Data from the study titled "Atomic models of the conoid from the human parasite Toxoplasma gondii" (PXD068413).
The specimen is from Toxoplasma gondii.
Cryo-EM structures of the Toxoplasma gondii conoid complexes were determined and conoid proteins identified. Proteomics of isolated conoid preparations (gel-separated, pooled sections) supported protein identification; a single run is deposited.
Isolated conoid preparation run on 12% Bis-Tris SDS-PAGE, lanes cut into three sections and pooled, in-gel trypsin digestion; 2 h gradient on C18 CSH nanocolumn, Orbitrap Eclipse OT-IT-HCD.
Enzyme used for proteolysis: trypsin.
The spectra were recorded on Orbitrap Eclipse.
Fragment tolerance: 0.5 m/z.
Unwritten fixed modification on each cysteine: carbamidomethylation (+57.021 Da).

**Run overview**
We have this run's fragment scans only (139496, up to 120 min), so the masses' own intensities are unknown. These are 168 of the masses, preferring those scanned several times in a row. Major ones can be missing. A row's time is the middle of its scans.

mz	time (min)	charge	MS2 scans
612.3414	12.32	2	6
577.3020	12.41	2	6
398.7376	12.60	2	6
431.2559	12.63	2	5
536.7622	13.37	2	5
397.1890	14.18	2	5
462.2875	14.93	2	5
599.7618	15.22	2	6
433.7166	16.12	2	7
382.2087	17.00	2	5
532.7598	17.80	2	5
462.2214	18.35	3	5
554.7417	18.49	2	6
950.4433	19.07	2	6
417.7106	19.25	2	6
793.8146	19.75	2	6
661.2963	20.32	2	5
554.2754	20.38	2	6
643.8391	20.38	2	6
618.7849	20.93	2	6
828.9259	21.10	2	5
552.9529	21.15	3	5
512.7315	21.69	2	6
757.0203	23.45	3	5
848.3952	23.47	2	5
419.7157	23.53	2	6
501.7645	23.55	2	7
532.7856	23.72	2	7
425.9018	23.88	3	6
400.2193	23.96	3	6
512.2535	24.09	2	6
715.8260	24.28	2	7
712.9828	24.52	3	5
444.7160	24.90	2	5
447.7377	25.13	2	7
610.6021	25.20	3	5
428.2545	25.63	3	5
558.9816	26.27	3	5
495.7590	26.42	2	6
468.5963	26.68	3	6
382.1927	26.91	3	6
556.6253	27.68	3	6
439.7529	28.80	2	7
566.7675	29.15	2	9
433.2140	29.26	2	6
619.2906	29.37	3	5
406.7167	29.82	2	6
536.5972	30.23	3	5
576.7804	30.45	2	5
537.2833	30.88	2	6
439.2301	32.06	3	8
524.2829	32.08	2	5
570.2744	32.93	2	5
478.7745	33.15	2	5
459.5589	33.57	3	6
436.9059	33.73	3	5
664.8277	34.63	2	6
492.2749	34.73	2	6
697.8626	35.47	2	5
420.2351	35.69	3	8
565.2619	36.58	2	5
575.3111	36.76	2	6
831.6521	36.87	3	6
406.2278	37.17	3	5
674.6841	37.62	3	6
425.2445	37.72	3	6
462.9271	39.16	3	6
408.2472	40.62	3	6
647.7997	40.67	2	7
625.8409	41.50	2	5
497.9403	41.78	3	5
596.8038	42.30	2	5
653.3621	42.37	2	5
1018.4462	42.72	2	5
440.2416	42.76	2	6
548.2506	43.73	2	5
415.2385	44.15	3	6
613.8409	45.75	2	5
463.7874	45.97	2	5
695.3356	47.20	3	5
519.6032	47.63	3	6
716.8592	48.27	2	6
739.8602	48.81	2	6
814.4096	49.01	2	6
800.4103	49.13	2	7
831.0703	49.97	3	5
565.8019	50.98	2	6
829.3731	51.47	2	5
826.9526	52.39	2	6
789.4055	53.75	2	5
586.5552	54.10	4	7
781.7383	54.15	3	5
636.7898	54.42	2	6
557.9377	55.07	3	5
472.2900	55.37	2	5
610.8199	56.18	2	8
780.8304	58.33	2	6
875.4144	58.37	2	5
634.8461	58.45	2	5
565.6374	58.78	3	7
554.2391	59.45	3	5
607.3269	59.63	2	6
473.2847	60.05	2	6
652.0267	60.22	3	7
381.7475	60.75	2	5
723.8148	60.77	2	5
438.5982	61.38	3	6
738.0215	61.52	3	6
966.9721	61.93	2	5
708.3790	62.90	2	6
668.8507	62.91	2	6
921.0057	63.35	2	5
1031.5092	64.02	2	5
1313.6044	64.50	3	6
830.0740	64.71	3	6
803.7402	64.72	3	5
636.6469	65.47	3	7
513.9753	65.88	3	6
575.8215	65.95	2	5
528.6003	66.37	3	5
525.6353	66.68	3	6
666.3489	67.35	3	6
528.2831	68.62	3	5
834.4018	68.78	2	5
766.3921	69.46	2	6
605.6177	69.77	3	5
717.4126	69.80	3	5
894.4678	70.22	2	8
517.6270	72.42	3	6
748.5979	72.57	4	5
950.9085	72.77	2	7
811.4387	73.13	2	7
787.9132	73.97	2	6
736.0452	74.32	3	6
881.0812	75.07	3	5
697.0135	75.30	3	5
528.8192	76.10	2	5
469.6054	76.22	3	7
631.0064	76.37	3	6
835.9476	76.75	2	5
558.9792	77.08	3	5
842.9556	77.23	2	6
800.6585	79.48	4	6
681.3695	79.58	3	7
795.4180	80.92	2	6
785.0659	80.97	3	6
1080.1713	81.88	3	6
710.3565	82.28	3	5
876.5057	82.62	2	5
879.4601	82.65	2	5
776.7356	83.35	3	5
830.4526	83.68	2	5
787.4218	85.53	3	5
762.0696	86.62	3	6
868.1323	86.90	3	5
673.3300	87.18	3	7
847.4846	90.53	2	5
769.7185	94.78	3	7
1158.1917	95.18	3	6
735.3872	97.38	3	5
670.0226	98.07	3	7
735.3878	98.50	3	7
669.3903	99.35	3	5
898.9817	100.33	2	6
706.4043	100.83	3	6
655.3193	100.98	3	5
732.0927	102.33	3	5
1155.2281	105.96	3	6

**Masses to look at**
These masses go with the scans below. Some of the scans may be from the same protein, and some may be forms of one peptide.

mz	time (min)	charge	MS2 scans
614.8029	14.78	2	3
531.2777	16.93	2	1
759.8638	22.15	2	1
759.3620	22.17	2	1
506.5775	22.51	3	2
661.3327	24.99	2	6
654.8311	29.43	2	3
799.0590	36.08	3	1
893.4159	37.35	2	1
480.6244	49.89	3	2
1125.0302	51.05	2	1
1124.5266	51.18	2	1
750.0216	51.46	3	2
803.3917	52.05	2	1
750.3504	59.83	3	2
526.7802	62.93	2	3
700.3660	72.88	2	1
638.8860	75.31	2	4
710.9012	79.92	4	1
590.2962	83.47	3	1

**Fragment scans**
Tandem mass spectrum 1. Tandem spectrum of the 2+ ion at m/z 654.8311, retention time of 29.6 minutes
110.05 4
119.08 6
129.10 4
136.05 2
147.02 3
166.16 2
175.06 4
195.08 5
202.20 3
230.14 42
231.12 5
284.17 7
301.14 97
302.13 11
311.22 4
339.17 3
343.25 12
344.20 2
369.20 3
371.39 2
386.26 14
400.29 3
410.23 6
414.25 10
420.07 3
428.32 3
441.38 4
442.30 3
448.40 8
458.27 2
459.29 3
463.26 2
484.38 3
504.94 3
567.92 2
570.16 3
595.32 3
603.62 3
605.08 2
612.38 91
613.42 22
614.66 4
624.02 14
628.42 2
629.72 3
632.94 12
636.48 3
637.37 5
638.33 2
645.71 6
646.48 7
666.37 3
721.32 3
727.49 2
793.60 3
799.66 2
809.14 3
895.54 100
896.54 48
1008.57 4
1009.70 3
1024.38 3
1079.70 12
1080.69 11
Leading candidate: TQAIPADPGDAPR (99%)
From: Uncharacterized protein (TGME49_212270, S8ETY6)
Peak identities:
y1 175.06
a2 202.20
b2 230.14
b3-NH3 284.17
b3 301.14
y3 343.25
a4 386.26
b4 414.25
y9 2+ 448.40
y4 458.27
y10 2+ 504.94
y6 612.38
y6 iso1 613.42
y7 727.49
y9 895.54
y9 iso1 896.54
y10 1008.57
y10 iso1 1009.70
y11 1079.70

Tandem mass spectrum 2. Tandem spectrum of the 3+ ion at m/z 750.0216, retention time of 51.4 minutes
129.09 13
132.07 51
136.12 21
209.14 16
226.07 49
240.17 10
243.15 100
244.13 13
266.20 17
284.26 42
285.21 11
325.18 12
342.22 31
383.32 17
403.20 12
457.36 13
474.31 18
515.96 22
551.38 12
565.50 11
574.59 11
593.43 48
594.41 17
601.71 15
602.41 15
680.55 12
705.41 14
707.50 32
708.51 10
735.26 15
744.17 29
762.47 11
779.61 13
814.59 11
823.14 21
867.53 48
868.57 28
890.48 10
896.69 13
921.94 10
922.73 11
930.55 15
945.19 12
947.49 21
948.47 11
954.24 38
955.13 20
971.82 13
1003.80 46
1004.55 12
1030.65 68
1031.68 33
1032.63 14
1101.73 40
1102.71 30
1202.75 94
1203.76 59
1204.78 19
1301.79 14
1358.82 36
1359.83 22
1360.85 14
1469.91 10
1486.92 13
Leading candidate: NQVDM[+15.9949]SAQGVTAYCNPLVHK (99%)
From: Uncharacterized protein (TGME49_212270, S8ETY6)
Peak identities:
y1-H2O 129.09
imm Y 136.12
b2 243.15
y2-H2O 266.20
y2 284.26
b3-NH3 325.18
b3 342.22
y3 383.32
b4 457.36
b9 2+ 474.31
y8 2+ 515.96
y9 2+ 551.38
b11-H2O 2+ 565.50
b11 2+ 574.59
y5 593.43
y5 iso1 594.41
y6 707.50
y6 iso1 708.51
b7 or b14-H2O 2+ 762.47
y14 2+ 779.61
y15 2+ 823.14
y7 867.53
y7 iso1 868.57
b8 890.48
y16 2+ 896.69
y17-H2O 2+ 945.19
b9 947.49
b9 iso1 948.47
y17 2+ 954.24
y18 2+ 1003.80
y8 1030.65
y8 iso1 1031.68
y9 1101.73
y9 iso1 1102.71
y10 1202.75
y10 iso1 1203.76
y11 1301.79
y12 1358.82
y12 iso1 1359.83
y13 1486.92

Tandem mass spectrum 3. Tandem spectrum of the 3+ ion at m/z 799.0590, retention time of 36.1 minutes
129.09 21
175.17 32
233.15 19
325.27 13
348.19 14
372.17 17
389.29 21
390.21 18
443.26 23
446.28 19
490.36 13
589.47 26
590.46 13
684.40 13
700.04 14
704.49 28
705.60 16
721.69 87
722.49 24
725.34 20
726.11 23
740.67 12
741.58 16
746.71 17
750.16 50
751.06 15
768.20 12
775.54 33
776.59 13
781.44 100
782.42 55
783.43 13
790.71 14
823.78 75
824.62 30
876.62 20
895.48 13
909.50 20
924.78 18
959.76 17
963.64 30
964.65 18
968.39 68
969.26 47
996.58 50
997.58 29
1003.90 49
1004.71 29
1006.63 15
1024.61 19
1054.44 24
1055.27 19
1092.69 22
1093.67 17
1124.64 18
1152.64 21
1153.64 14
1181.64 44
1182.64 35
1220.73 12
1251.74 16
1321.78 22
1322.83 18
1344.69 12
Leading candidate: SSNTASSDPVKTQESTADVTTIR (99%)
From: Uncharacterized protein (TGME49_212270, S8ETY6)
Peak identities:
y1 or b2 175.17
y3 389.29
b5-H2O 443.26
y4 490.36
y5 589.47
y5 iso1 590.46
y6 704.49
y6 iso1 705.60
y13 2+ 725.34
y7 775.54
y7 iso1 776.59
y15 2+ 823.78
y8 876.62
y17 2+ 924.78
y9 963.64
y9 iso1 964.65
y18 2+ 968.39
y19 2+ or b20 2+ 1003.90
y20 2+ or b21 2+ 1054.44
y10 1092.69
y10 iso1 1093.67
y11 1220.73
y12 1321.78
y12 iso1 1322.83

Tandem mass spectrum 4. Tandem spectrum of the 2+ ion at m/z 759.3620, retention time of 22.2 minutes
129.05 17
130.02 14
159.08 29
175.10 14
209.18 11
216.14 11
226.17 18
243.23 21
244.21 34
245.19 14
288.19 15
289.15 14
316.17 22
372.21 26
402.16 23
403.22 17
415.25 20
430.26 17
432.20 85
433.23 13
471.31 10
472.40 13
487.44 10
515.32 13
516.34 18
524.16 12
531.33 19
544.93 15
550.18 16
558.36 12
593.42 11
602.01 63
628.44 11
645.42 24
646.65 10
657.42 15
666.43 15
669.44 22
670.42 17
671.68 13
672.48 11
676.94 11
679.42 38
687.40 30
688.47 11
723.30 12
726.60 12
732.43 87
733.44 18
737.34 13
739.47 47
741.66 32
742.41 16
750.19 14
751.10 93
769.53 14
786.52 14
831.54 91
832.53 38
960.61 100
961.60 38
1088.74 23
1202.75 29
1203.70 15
Leading candidate: WENKEVSNVPCR (99%)
From: Uncharacterized protein (TGME49_212270, S8ETY6)
Peak identities:
y1 175.10
a2 288.19
b2 316.17
y3-NH3 415.25
b3 430.26
y3 432.20
y3 iso1 433.23
y4 531.33
y9 2+ 544.93
b4 558.36
y10 2+ 602.01
y5 645.42
y11 2+ 666.43
b5-H2O 669.44
b5 687.40
b5 iso1 688.47
y6 732.43
y6 iso1 733.44
b6-NH3 769.53
b6 786.52
y7 831.54
y7 iso1 832.53
y8 960.61
y8 iso1 961.60
y9 1088.74
y10 1202.75
y10 iso1 1203.70

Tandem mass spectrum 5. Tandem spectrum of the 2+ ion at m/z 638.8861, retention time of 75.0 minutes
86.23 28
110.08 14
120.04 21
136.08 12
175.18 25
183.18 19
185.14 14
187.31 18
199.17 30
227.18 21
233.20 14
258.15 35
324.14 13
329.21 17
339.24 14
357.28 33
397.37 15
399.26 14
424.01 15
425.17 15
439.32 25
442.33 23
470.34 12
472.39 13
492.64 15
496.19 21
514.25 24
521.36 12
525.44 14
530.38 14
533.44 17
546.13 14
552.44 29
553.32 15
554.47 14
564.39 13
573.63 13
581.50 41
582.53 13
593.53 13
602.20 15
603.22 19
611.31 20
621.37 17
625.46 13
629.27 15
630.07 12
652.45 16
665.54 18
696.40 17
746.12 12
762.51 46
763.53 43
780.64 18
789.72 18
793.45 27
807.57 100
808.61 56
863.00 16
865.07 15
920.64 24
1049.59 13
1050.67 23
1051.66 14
Leading candidate: SGIVLPEPPVIR (75%)
From: Uncharacterized protein (TGME49_212270, S8ETY6), if the peptide is right
Peak identities:
imm L/I 86.23
y1 175.18
b3 258.15
a4 329.21
b4-H2O 339.24
b4 357.28
a5 442.33
b5 470.34
y5-NH3 564.39
y5 581.50
y5 iso1 582.53
b7 696.40
b8 793.45
y7 807.57
y7 iso1 808.61
y8 920.64

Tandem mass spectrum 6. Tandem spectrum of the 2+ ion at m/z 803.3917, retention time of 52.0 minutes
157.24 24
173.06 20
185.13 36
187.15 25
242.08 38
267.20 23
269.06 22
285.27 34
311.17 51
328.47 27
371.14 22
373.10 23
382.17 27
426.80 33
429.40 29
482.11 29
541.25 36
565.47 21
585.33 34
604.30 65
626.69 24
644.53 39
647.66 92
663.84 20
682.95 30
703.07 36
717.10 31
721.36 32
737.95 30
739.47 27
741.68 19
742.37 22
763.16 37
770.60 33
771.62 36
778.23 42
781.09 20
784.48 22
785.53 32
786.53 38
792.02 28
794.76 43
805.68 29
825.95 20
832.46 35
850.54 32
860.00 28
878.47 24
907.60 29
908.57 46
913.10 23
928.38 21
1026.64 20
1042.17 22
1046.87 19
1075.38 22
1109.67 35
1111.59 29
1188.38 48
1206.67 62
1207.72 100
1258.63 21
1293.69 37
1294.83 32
Leading candidate: unidentified

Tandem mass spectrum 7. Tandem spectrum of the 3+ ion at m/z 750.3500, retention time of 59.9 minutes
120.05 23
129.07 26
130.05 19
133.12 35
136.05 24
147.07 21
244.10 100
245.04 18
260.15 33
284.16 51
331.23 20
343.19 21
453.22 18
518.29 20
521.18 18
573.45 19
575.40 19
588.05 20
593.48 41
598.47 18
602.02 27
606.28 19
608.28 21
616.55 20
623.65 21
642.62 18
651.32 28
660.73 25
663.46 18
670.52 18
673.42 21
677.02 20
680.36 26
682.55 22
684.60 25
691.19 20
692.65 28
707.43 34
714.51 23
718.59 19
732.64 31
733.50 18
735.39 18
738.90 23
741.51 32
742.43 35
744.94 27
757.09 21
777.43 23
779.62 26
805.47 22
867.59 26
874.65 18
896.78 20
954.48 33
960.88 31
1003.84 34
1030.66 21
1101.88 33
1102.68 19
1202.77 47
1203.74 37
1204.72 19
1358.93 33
Relative to scan 2, this peptide measures about 0.99 Da heavier. The peaks in common include that scan's y7, y8, y9, y10, y12, y14 2+, y16 2+ and y18 2+.
Leading candidate: N[+0.9840]QVDM[+15.9949]SAQGVTAYCNPLVHK (75%); else NQ[+0.9840]VDM[+15.9949]SAQGVTAYCNPLVHK (25%)
The doubt is over which residue is modified.
From: Uncharacterized protein (TGME49_212270, S8ETY6)
Peak identities, assuming the first:
imm Y 136.05
y1 147.07
b2 244.10
y2 284.16
b3 343.19
y5 593.48
y10 2+ 602.02
y11-H2O 2+ 642.62
y11 2+ 651.32
y6 707.43
y14 2+ 779.62
y7 867.59
y16 2+ 896.78
y18 2+ 1003.84
y8 1030.66
y9 1101.88
y9 iso1 1102.68
y10 1202.77
y10 iso1 1203.74
y12 1358.93

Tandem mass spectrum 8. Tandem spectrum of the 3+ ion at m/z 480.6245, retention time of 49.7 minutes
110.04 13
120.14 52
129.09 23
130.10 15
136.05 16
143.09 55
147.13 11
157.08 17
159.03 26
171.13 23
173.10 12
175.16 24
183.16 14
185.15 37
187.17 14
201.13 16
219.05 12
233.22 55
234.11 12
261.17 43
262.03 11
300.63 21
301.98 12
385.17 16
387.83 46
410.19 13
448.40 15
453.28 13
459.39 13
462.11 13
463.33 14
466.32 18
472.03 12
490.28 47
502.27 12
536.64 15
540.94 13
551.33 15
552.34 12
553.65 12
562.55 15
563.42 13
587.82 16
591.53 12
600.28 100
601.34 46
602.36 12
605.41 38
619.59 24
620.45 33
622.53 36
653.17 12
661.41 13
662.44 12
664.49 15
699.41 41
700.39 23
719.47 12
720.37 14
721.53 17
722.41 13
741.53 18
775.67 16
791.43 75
Leading candidate: RPPSLAVVTTSLAK (99%)
From: Uncharacterized protein (TGME49_253350, S8F7L1)
Peak identities:
y1-H2O or a1 129.09
y1 147.13
y10 2+ or y5-NH3 502.27
b5 551.33
b6-NH3 605.41
y6 620.45
b6 622.53
y7 719.47
b7 721.53

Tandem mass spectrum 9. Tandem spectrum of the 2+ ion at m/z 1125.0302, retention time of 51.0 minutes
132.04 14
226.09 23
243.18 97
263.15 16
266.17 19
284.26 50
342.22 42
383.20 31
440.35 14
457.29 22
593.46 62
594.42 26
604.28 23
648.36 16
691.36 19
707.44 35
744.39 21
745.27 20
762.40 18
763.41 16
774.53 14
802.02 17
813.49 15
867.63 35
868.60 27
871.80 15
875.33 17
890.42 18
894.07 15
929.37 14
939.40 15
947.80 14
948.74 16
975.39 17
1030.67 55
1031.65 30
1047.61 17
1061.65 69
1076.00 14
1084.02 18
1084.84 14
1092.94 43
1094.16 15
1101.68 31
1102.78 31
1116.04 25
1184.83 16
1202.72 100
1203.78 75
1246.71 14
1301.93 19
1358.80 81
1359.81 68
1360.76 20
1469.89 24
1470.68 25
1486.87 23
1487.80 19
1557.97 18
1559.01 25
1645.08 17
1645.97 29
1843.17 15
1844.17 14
Leading candidate: NQVDM[+15.9949]SAQGVTAYCNPLVHK at M+1 (99%)
From: Uncharacterized protein (TGME49_212270, S8ETY6)
Peak identities:
b2-NH3 226.09
b2 243.18
y2-H2O 266.17
y2 284.26
b3 342.22
y3 383.20
b4-NH3 440.35
b4 457.29
y5 593.46
y5 iso1 594.42
b5 604.28
b6 691.36
y6 707.44
b7-H2O 744.39
b7 762.40
y7 867.63
b8 890.42
b9-H2O 929.37
y8 1030.67
y8 iso1 1031.65
y9 1101.68
y10 1202.72
y10 iso1 1203.78
y11 1301.93
y12 1358.80
y12 iso1 1359.81
y13-NH3 1469.89
y13 1486.87
y13 iso1 1487.80
y14 1557.97
y15 1645.08

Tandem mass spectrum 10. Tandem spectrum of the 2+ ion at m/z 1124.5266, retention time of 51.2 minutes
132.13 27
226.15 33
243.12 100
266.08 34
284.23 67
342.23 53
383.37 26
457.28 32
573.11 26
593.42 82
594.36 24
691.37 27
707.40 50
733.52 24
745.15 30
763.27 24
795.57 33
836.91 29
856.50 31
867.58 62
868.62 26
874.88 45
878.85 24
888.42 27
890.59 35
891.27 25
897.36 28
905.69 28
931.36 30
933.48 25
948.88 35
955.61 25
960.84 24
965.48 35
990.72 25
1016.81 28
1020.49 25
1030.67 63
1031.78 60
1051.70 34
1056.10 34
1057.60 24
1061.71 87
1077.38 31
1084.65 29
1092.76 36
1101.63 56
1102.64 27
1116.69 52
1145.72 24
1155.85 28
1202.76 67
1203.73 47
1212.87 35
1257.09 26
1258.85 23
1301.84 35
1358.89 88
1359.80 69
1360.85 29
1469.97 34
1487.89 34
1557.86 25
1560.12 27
Same neutral mass as scan 2, in a different charge state and at about the same time. Recurring here: that scan's y5, y6, y7, y8, y9, y10, y11 and y12.
Leading candidate: NQVDM[+15.9949]SAQGVTAYCNPLVHK (99%)
From: Uncharacterized protein (TGME49_212270, S8ETY6)
Peak identities:
b2-NH3 226.15
b2 243.12
y2 284.23
b3 342.23
y3 383.37
b4 457.28
y5 593.42
y5 iso1 594.36
b6 691.37
y6 707.40
y7 867.58
y7 iso1 868.62
b8 890.59
y8 1030.67
b19 2+ 1051.70
y9-NH3 1084.65
y9 1101.63
y9 iso1 1102.64
y10 1202.76
y10 iso1 1203.73
y11 1301.84
y12 1358.89
y12 iso1 1359.80
y14 1557.86

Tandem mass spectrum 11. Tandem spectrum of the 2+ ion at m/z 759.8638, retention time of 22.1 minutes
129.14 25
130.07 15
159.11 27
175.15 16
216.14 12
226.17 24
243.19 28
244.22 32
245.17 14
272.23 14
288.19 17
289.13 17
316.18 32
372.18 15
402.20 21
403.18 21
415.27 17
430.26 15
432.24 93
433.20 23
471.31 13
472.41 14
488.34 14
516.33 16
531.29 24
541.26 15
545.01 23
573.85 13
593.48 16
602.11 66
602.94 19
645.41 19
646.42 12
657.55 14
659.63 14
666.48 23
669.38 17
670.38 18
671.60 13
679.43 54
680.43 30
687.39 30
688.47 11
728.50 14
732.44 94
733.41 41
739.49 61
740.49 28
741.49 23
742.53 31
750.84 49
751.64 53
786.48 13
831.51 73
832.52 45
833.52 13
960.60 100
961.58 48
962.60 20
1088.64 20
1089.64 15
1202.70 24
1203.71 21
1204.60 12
Leading candidate: WENKEVSNVPCR at M+1 (99%)
From: Uncharacterized protein (TGME49_212270, S8ETY6)
Peak identities:
y1 175.15
a2 288.19
b2 316.18
a3 402.20
y3-NH3 415.27
b3 430.26
y3 432.24
y3 iso1 433.20
y4 531.29
b4-NH3 541.26
y9 2+ 545.01
y10 2+ 602.11
y5 645.41
y11 2+ 666.48
b5-H2O 669.38
b5-NH3 670.38
b5 687.39
b5 iso1 688.47
y6 732.44
y6 iso1 733.41
prec-H2O 2+ 750.84
b6 786.48
y7 831.51
y7 iso1 832.52
y8 960.60
y8 iso1 961.58
y9 1088.64
y9 iso1 1089.64
y10 1202.70
y10 iso1 1203.71

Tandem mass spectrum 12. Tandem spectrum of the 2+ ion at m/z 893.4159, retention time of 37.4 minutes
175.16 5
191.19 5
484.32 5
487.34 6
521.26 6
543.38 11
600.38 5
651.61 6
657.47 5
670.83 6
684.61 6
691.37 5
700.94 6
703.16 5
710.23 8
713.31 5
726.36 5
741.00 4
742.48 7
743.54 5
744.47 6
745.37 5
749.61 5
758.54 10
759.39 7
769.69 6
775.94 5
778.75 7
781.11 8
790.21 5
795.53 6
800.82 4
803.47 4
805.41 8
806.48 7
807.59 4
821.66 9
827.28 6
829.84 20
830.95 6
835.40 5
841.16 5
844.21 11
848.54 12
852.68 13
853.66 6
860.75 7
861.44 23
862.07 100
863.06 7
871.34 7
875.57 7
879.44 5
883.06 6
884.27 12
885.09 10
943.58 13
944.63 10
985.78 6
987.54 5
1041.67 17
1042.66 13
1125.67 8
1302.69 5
Leading candidate: SGPLEIM[+15.9949]VHDGM[+15.9949]SPGAR (99%)
From: Uncharacterized protein (TGME49_212270, S8ETY6)
Peak identities:
y1 175.16
b5 484.32
y5 487.34
y7 691.37
b7-H2O 726.36
b7 744.47
y15 2+ 821.66
prec-H2O 2+ 884.27
y9 943.58
y9 iso1 944.63
y12 1302.69

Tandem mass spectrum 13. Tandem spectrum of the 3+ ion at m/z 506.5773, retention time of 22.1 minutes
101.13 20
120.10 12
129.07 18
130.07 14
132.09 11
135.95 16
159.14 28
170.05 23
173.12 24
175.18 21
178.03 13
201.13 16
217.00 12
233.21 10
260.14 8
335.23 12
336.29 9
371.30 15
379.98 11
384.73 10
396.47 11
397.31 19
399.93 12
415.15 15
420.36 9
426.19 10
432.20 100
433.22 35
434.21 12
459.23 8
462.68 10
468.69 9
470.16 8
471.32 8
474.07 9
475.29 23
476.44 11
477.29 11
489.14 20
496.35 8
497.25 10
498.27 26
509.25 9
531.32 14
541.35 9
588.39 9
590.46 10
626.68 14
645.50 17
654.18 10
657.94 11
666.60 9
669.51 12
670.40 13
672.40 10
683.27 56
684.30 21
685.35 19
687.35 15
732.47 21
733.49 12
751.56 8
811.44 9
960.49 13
Same neutral mass as scan 4, at another charge and at about the same time. The peaks in common include scan 4's b5, y1, y3, y4, y5, y6, y8 and y11 2+.
Leading candidate: WENKEVSNVPCR (99%)
From: Uncharacterized protein (TGME49_212270, S8ETY6)
Peak identities:
imm W 159.14
y1 175.18
y2 335.23
y3 432.20
y3 iso1 433.22
y4 531.32
y5 645.50
y11 2+ 666.60
b11 2+ 672.40
b5 687.35
y6 732.47
y6 iso1 733.49
y8 960.49

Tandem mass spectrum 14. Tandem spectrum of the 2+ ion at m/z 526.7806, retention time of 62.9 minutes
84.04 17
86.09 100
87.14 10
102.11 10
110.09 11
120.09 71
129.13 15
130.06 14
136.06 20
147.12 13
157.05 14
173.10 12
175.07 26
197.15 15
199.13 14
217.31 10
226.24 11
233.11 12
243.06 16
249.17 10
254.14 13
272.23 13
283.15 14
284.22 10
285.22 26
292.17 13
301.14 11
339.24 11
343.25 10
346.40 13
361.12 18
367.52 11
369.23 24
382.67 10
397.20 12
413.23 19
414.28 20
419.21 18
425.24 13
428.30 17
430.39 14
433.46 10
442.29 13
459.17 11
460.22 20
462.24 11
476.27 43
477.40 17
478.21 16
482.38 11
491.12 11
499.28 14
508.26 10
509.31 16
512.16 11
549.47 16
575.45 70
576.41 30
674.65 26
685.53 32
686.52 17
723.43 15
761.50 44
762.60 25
Leading candidate: SGFSVVGPFR (99%)
From: Uncharacterized protein (TGME49_253350, S8F7L1)
Peak identities:
imm F 120.09
y1-H2O 157.05
y1 175.07
b3 292.17
b4-H2O 361.12
y3 419.21
b5-H2O 460.22
y4 476.27
y4 iso1 477.40
y5 575.45
y5 iso1 576.41
y7 761.50
y7 iso1 762.60

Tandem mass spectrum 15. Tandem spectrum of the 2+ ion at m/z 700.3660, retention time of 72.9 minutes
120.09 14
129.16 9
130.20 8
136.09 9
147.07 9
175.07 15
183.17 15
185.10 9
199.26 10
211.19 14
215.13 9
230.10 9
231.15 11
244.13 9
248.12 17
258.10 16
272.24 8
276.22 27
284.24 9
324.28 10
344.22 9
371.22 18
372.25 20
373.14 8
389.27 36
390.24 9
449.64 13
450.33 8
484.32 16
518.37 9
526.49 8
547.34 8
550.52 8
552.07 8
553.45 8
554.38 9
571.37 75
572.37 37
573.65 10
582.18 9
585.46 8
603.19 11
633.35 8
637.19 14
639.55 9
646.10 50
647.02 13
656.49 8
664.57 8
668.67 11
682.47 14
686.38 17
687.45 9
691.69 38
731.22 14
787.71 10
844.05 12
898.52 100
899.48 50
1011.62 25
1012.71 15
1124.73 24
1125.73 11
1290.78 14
Leading candidate: QFILPDDPEIGR (99%)
From: Uncharacterized protein (TGME49_212270, S8ETY6)
Peak identities:
imm F 120.09
y1 175.07
y2-NH3 215.13
a2 248.12
b2-H2O 258.10
b2 276.22
b3-H2O 371.22
b3-NH3 372.25
b3 389.27
b3 iso1 390.24
b4-H2O 484.32
y5-H2O 553.45
y5-NH3 554.38
y5 571.37
y5 iso1 572.37
y6 686.38
y6 iso1 687.45
prec-H2O 2+ 691.69
y8 898.52
y8 iso1 899.48
y9 1011.62
y9 iso1 1012.71
y10 1124.73
y10 iso1 1125.73

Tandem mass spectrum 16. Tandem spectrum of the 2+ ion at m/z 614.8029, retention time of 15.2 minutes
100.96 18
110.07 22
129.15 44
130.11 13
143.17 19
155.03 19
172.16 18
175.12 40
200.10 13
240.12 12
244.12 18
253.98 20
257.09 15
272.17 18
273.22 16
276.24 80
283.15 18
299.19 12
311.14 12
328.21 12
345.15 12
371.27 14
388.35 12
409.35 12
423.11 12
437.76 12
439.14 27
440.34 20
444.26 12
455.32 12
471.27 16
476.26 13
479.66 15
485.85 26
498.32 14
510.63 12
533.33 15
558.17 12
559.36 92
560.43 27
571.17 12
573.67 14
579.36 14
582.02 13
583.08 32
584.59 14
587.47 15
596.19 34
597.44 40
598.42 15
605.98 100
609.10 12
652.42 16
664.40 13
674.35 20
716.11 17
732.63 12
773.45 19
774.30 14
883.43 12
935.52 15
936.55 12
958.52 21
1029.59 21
Leading candidate: QAAGQVDPADTR (90%)
From: PSP protein (TGME49_314740, S8G2M6)
Peak identities:
a2 172.16
y1 175.12
b2 200.10
y2 276.24
b4-NH3 311.14
b4 328.21
y4-H2O 444.26
y5 559.36
y5 iso1 560.43
prec-H2O 2+ 605.98
b7-H2O 652.42
y6 674.35
y7 773.45
b10-H2O 935.52
y9 958.52
y10 1029.59

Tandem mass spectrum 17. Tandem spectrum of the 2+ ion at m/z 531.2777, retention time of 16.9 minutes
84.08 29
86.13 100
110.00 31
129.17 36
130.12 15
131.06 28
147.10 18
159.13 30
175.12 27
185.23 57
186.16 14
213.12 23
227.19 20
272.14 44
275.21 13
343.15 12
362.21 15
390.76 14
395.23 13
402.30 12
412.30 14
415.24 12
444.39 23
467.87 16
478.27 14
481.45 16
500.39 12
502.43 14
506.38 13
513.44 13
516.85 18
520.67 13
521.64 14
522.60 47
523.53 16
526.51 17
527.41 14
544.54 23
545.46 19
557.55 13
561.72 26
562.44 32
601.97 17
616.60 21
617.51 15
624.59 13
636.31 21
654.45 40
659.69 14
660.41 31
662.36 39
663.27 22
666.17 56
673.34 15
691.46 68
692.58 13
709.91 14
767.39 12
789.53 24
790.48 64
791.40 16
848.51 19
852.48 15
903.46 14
Leading candidate: SALVEAESQK (99%)
From: PSP protein (TGME49_314740, S8G2M6)
Peak identities:
imm L/I 86.13
y1-H2O 129.17
a2 131.06
y1 147.10
b2 159.13
b3 272.14
y2 275.21
y3 362.21
b5 500.39
prec-H2O 2+ 522.60
y5 562.44
y6-H2O 673.34
y6 691.46
y6 iso1 692.58
y7 790.48
y7 iso1 791.40
y8 903.46

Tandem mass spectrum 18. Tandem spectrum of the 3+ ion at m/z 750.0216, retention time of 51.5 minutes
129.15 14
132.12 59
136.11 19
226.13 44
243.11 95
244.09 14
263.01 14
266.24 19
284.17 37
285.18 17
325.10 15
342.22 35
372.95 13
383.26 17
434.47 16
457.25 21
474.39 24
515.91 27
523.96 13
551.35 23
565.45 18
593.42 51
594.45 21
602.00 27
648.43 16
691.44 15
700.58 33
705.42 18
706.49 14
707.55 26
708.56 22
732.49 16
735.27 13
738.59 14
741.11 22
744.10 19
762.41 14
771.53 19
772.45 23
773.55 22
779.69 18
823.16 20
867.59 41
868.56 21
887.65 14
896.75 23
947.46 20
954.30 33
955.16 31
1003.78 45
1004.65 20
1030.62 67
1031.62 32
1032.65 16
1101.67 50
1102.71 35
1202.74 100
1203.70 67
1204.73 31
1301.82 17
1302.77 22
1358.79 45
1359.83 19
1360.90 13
Same precursor as scan 2 and at about the same time. The peaks in common include that scan's y10, y11, y12, y14 2+, y15 2+, y16 2+, y17 2+ and y18 2+.
Leading candidate: NQVDM[+15.9949]SAQGVTAYCNPLVHK (99%)
From: Uncharacterized protein (TGME49_212270, S8ETY6)
Peak identities:
y1-H2O 129.15
imm Y 136.11
b2-NH3 226.13
b2 243.11
y2-H2O 266.24
y2 284.17
b3 342.22
y3 383.26
y7 2+ 434.47
b4 457.25
y8 2+ 515.91
b10 2+ 523.96
y9 2+ 551.35
b11-H2O 2+ 565.45
y5 593.42
y5 iso1 594.45
y10 2+ 602.00
b6 or b13 2+ 691.44
y6 707.55
b7 762.41
b14 2+ 771.53
y14 2+ 779.69
y15 2+ 823.16
y7 867.59
y7 iso1 868.56
y16-H2O 2+ 887.65
y16 2+ 896.75
b9 947.46
y17 2+ 954.30
y18 2+ 1003.78
y8 1030.62
y8 iso1 1031.62
y9 1101.67
y9 iso1 1102.71
y10 1202.74
y10 iso1 1203.70
y11 1301.82
y12 1358.79
y12 iso1 1359.83

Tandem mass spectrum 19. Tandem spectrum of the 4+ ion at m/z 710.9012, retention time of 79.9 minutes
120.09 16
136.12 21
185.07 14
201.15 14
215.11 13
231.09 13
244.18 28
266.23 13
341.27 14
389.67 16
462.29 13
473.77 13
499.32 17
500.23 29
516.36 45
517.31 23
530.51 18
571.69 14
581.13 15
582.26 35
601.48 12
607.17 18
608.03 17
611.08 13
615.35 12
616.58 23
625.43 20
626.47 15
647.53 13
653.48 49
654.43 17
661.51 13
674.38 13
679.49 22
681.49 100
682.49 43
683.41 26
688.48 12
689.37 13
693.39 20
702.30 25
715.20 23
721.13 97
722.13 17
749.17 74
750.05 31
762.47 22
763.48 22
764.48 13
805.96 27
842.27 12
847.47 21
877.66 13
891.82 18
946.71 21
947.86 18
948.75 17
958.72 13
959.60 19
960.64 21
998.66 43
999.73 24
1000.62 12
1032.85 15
Leading candidate: LRQPSVPPALTALPTYHPLYPGNLPK (99%)
From: 50S ribosomal protein L19, chloroplastic (TGME49_313960, S8GBY9)
Peak identities:
imm Y 136.12
y2 244.18
b6 2+ 341.27
b10 2+ 530.51
b11 2+ 581.13
b5 582.26
b12 2+ 616.58
y6 625.43
a6 653.48
b6 681.49
b6 iso1 682.49
y20 3+ 721.13
y13 2+ 749.17
y16 2+ 891.82
b9 946.71
y9 998.66
y9 iso1 999.73

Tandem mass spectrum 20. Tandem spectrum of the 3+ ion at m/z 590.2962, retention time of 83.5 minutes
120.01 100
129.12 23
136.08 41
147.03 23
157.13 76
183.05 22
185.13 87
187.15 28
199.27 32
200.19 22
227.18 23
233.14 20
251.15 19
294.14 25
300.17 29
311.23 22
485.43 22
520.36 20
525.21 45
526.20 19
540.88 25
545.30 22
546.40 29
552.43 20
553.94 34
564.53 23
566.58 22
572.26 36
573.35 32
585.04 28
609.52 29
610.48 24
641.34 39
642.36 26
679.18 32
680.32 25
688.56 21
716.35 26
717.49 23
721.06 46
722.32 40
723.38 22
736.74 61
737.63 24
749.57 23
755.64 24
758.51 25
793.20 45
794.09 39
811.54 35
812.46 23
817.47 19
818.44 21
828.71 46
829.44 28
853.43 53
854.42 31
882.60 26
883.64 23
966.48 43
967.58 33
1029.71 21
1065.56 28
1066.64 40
Leading candidate: LAIDYQVLHDCFFK (99%)
From: PSP protein (TGME49_314740, S8G2M6)
Peak identities:
imm F 120.01
y1-H2O 129.12
imm Y 136.08
y1 147.03
a2 157.13
b2 185.13
y2 294.14
b10 2+ 585.04
y10 2+ 679.18
y5 716.35
y11 2+ 736.74
y12 2+ 793.20
y13 2+ 828.71
y6 853.43
y6 iso1 854.42
y7 966.48
y7 iso1 967.58
y8 1065.56

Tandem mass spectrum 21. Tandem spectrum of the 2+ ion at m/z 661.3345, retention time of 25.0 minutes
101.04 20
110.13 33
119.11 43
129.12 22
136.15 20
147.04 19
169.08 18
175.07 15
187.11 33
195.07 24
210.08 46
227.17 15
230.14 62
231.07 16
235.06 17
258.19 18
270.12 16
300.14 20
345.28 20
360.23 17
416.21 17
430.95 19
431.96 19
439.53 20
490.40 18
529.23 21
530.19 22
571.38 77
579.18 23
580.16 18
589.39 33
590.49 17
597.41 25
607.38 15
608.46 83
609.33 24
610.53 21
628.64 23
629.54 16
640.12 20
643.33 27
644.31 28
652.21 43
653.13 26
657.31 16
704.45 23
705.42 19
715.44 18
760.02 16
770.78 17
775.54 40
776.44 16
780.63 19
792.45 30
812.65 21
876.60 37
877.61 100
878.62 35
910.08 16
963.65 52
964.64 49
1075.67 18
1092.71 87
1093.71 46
Compared with scan 3, this peptide measures about 1073.50 Da lighter. Recurring here: that scan's y4, y5, y6, y7, y8, y9 and y10.
Leading candidate: TQESTADVTTIR (99%)
From: Uncharacterized protein (TGME49_212270, S8ETY6)
Peak identities:
y1 175.07
b2 230.14
y4 490.40
b5-H2O 529.23
y5 589.39
y5 iso1 590.49
prec-H2O 2+ 652.21
y6 704.45
b7-H2O 715.44
y7 775.54
y7 iso1 776.44
y8 876.60
y9 963.65
y10-NH3 1075.67
y10 1092.71
y10 iso1 1093.71

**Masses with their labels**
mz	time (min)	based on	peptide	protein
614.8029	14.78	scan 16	QAAGQVDPADTR	PSP protein (S8G2M6)
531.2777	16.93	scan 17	SALVEAESQK	PSP protein (S8G2M6)
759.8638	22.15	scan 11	WENKEVSNVPCR at M+1	Uncharacterized protein (S8ETY6)
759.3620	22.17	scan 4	WENKEVSNVPCR	Uncharacterized protein (S8ETY6)
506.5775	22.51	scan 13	WENKEVSNVPCR	Uncharacterized protein (S8ETY6)
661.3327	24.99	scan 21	TQESTADVTTIR	Uncharacterized protein (S8ETY6)
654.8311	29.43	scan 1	TQAIPADPGDAPR	Uncharacterized protein (S8ETY6)
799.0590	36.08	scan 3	SSNTASSDPVKTQESTADVTTIR	Uncharacterized protein (S8ETY6)
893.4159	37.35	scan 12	SGPLEIM[+15.9949]VHDGM[+15.9949]SPGAR	Uncharacterized protein (S8ETY6)
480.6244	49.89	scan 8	RPPSLAVVTTSLAK	Uncharacterized protein (S8F7L1)
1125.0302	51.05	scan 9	NQVDM[+15.9949]SAQGVTAYCNPLVHK at M+1	Uncharacterized protein (S8ETY6)
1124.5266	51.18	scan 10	NQVDM[+15.9949]SAQGVTAYCNPLVHK	Uncharacterized protein (S8ETY6)
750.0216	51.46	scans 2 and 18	NQVDM[+15.9949]SAQGVTAYCNPLVHK	Uncharacterized protein (S8ETY6)
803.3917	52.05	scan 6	not assigned	-
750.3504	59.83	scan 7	N[+0.9840]QVDM[+15.9949]SAQGVTAYCNPLVHK (site uncertain)	Uncharacterized protein (S8ETY6)
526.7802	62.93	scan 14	SGFSVVGPFR	Uncharacterized protein (S8F7L1)
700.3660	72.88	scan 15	QFILPDDPEIGR	Uncharacterized protein (S8ETY6)
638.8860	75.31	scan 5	SGIVLPEPPVIR (uncertain)	Uncharacterized protein (S8ETY6), if the peptide is right
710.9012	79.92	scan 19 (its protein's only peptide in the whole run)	LRQPSVPPALTALPTYHPLYPGNLPK	50S ribosomal protein L19, chloroplastic (S8GBY9) (rests on one peptide)
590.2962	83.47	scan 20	LAIDYQVLHDCFFK	PSP protein (S8G2M6)

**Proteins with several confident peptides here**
- Scans 1, 2, 3, 4, 7, 9, 10, 11, 12, 13, 15, 18 and 21: 7 peptides of Uncharacterized protein (TGME49_212270, S8ETY6). These scans cover residues 80-92, 102-118, 176-210 and 311-342 of its 370 residues. Scan 5 may belong here too.
- Scans 8 and 14: 2 peptides of Uncharacterized protein (TGME49_253350, S8F7L1). These scans cover residues 527-540 and 753-762 of its 811 residues.
- Scans 16, 17 and 20: 3 peptides of PSP protein (TGME49_314740, S8G2M6). These scans cover residues 340-349, 366-379 and 723-734 of its 758 residues.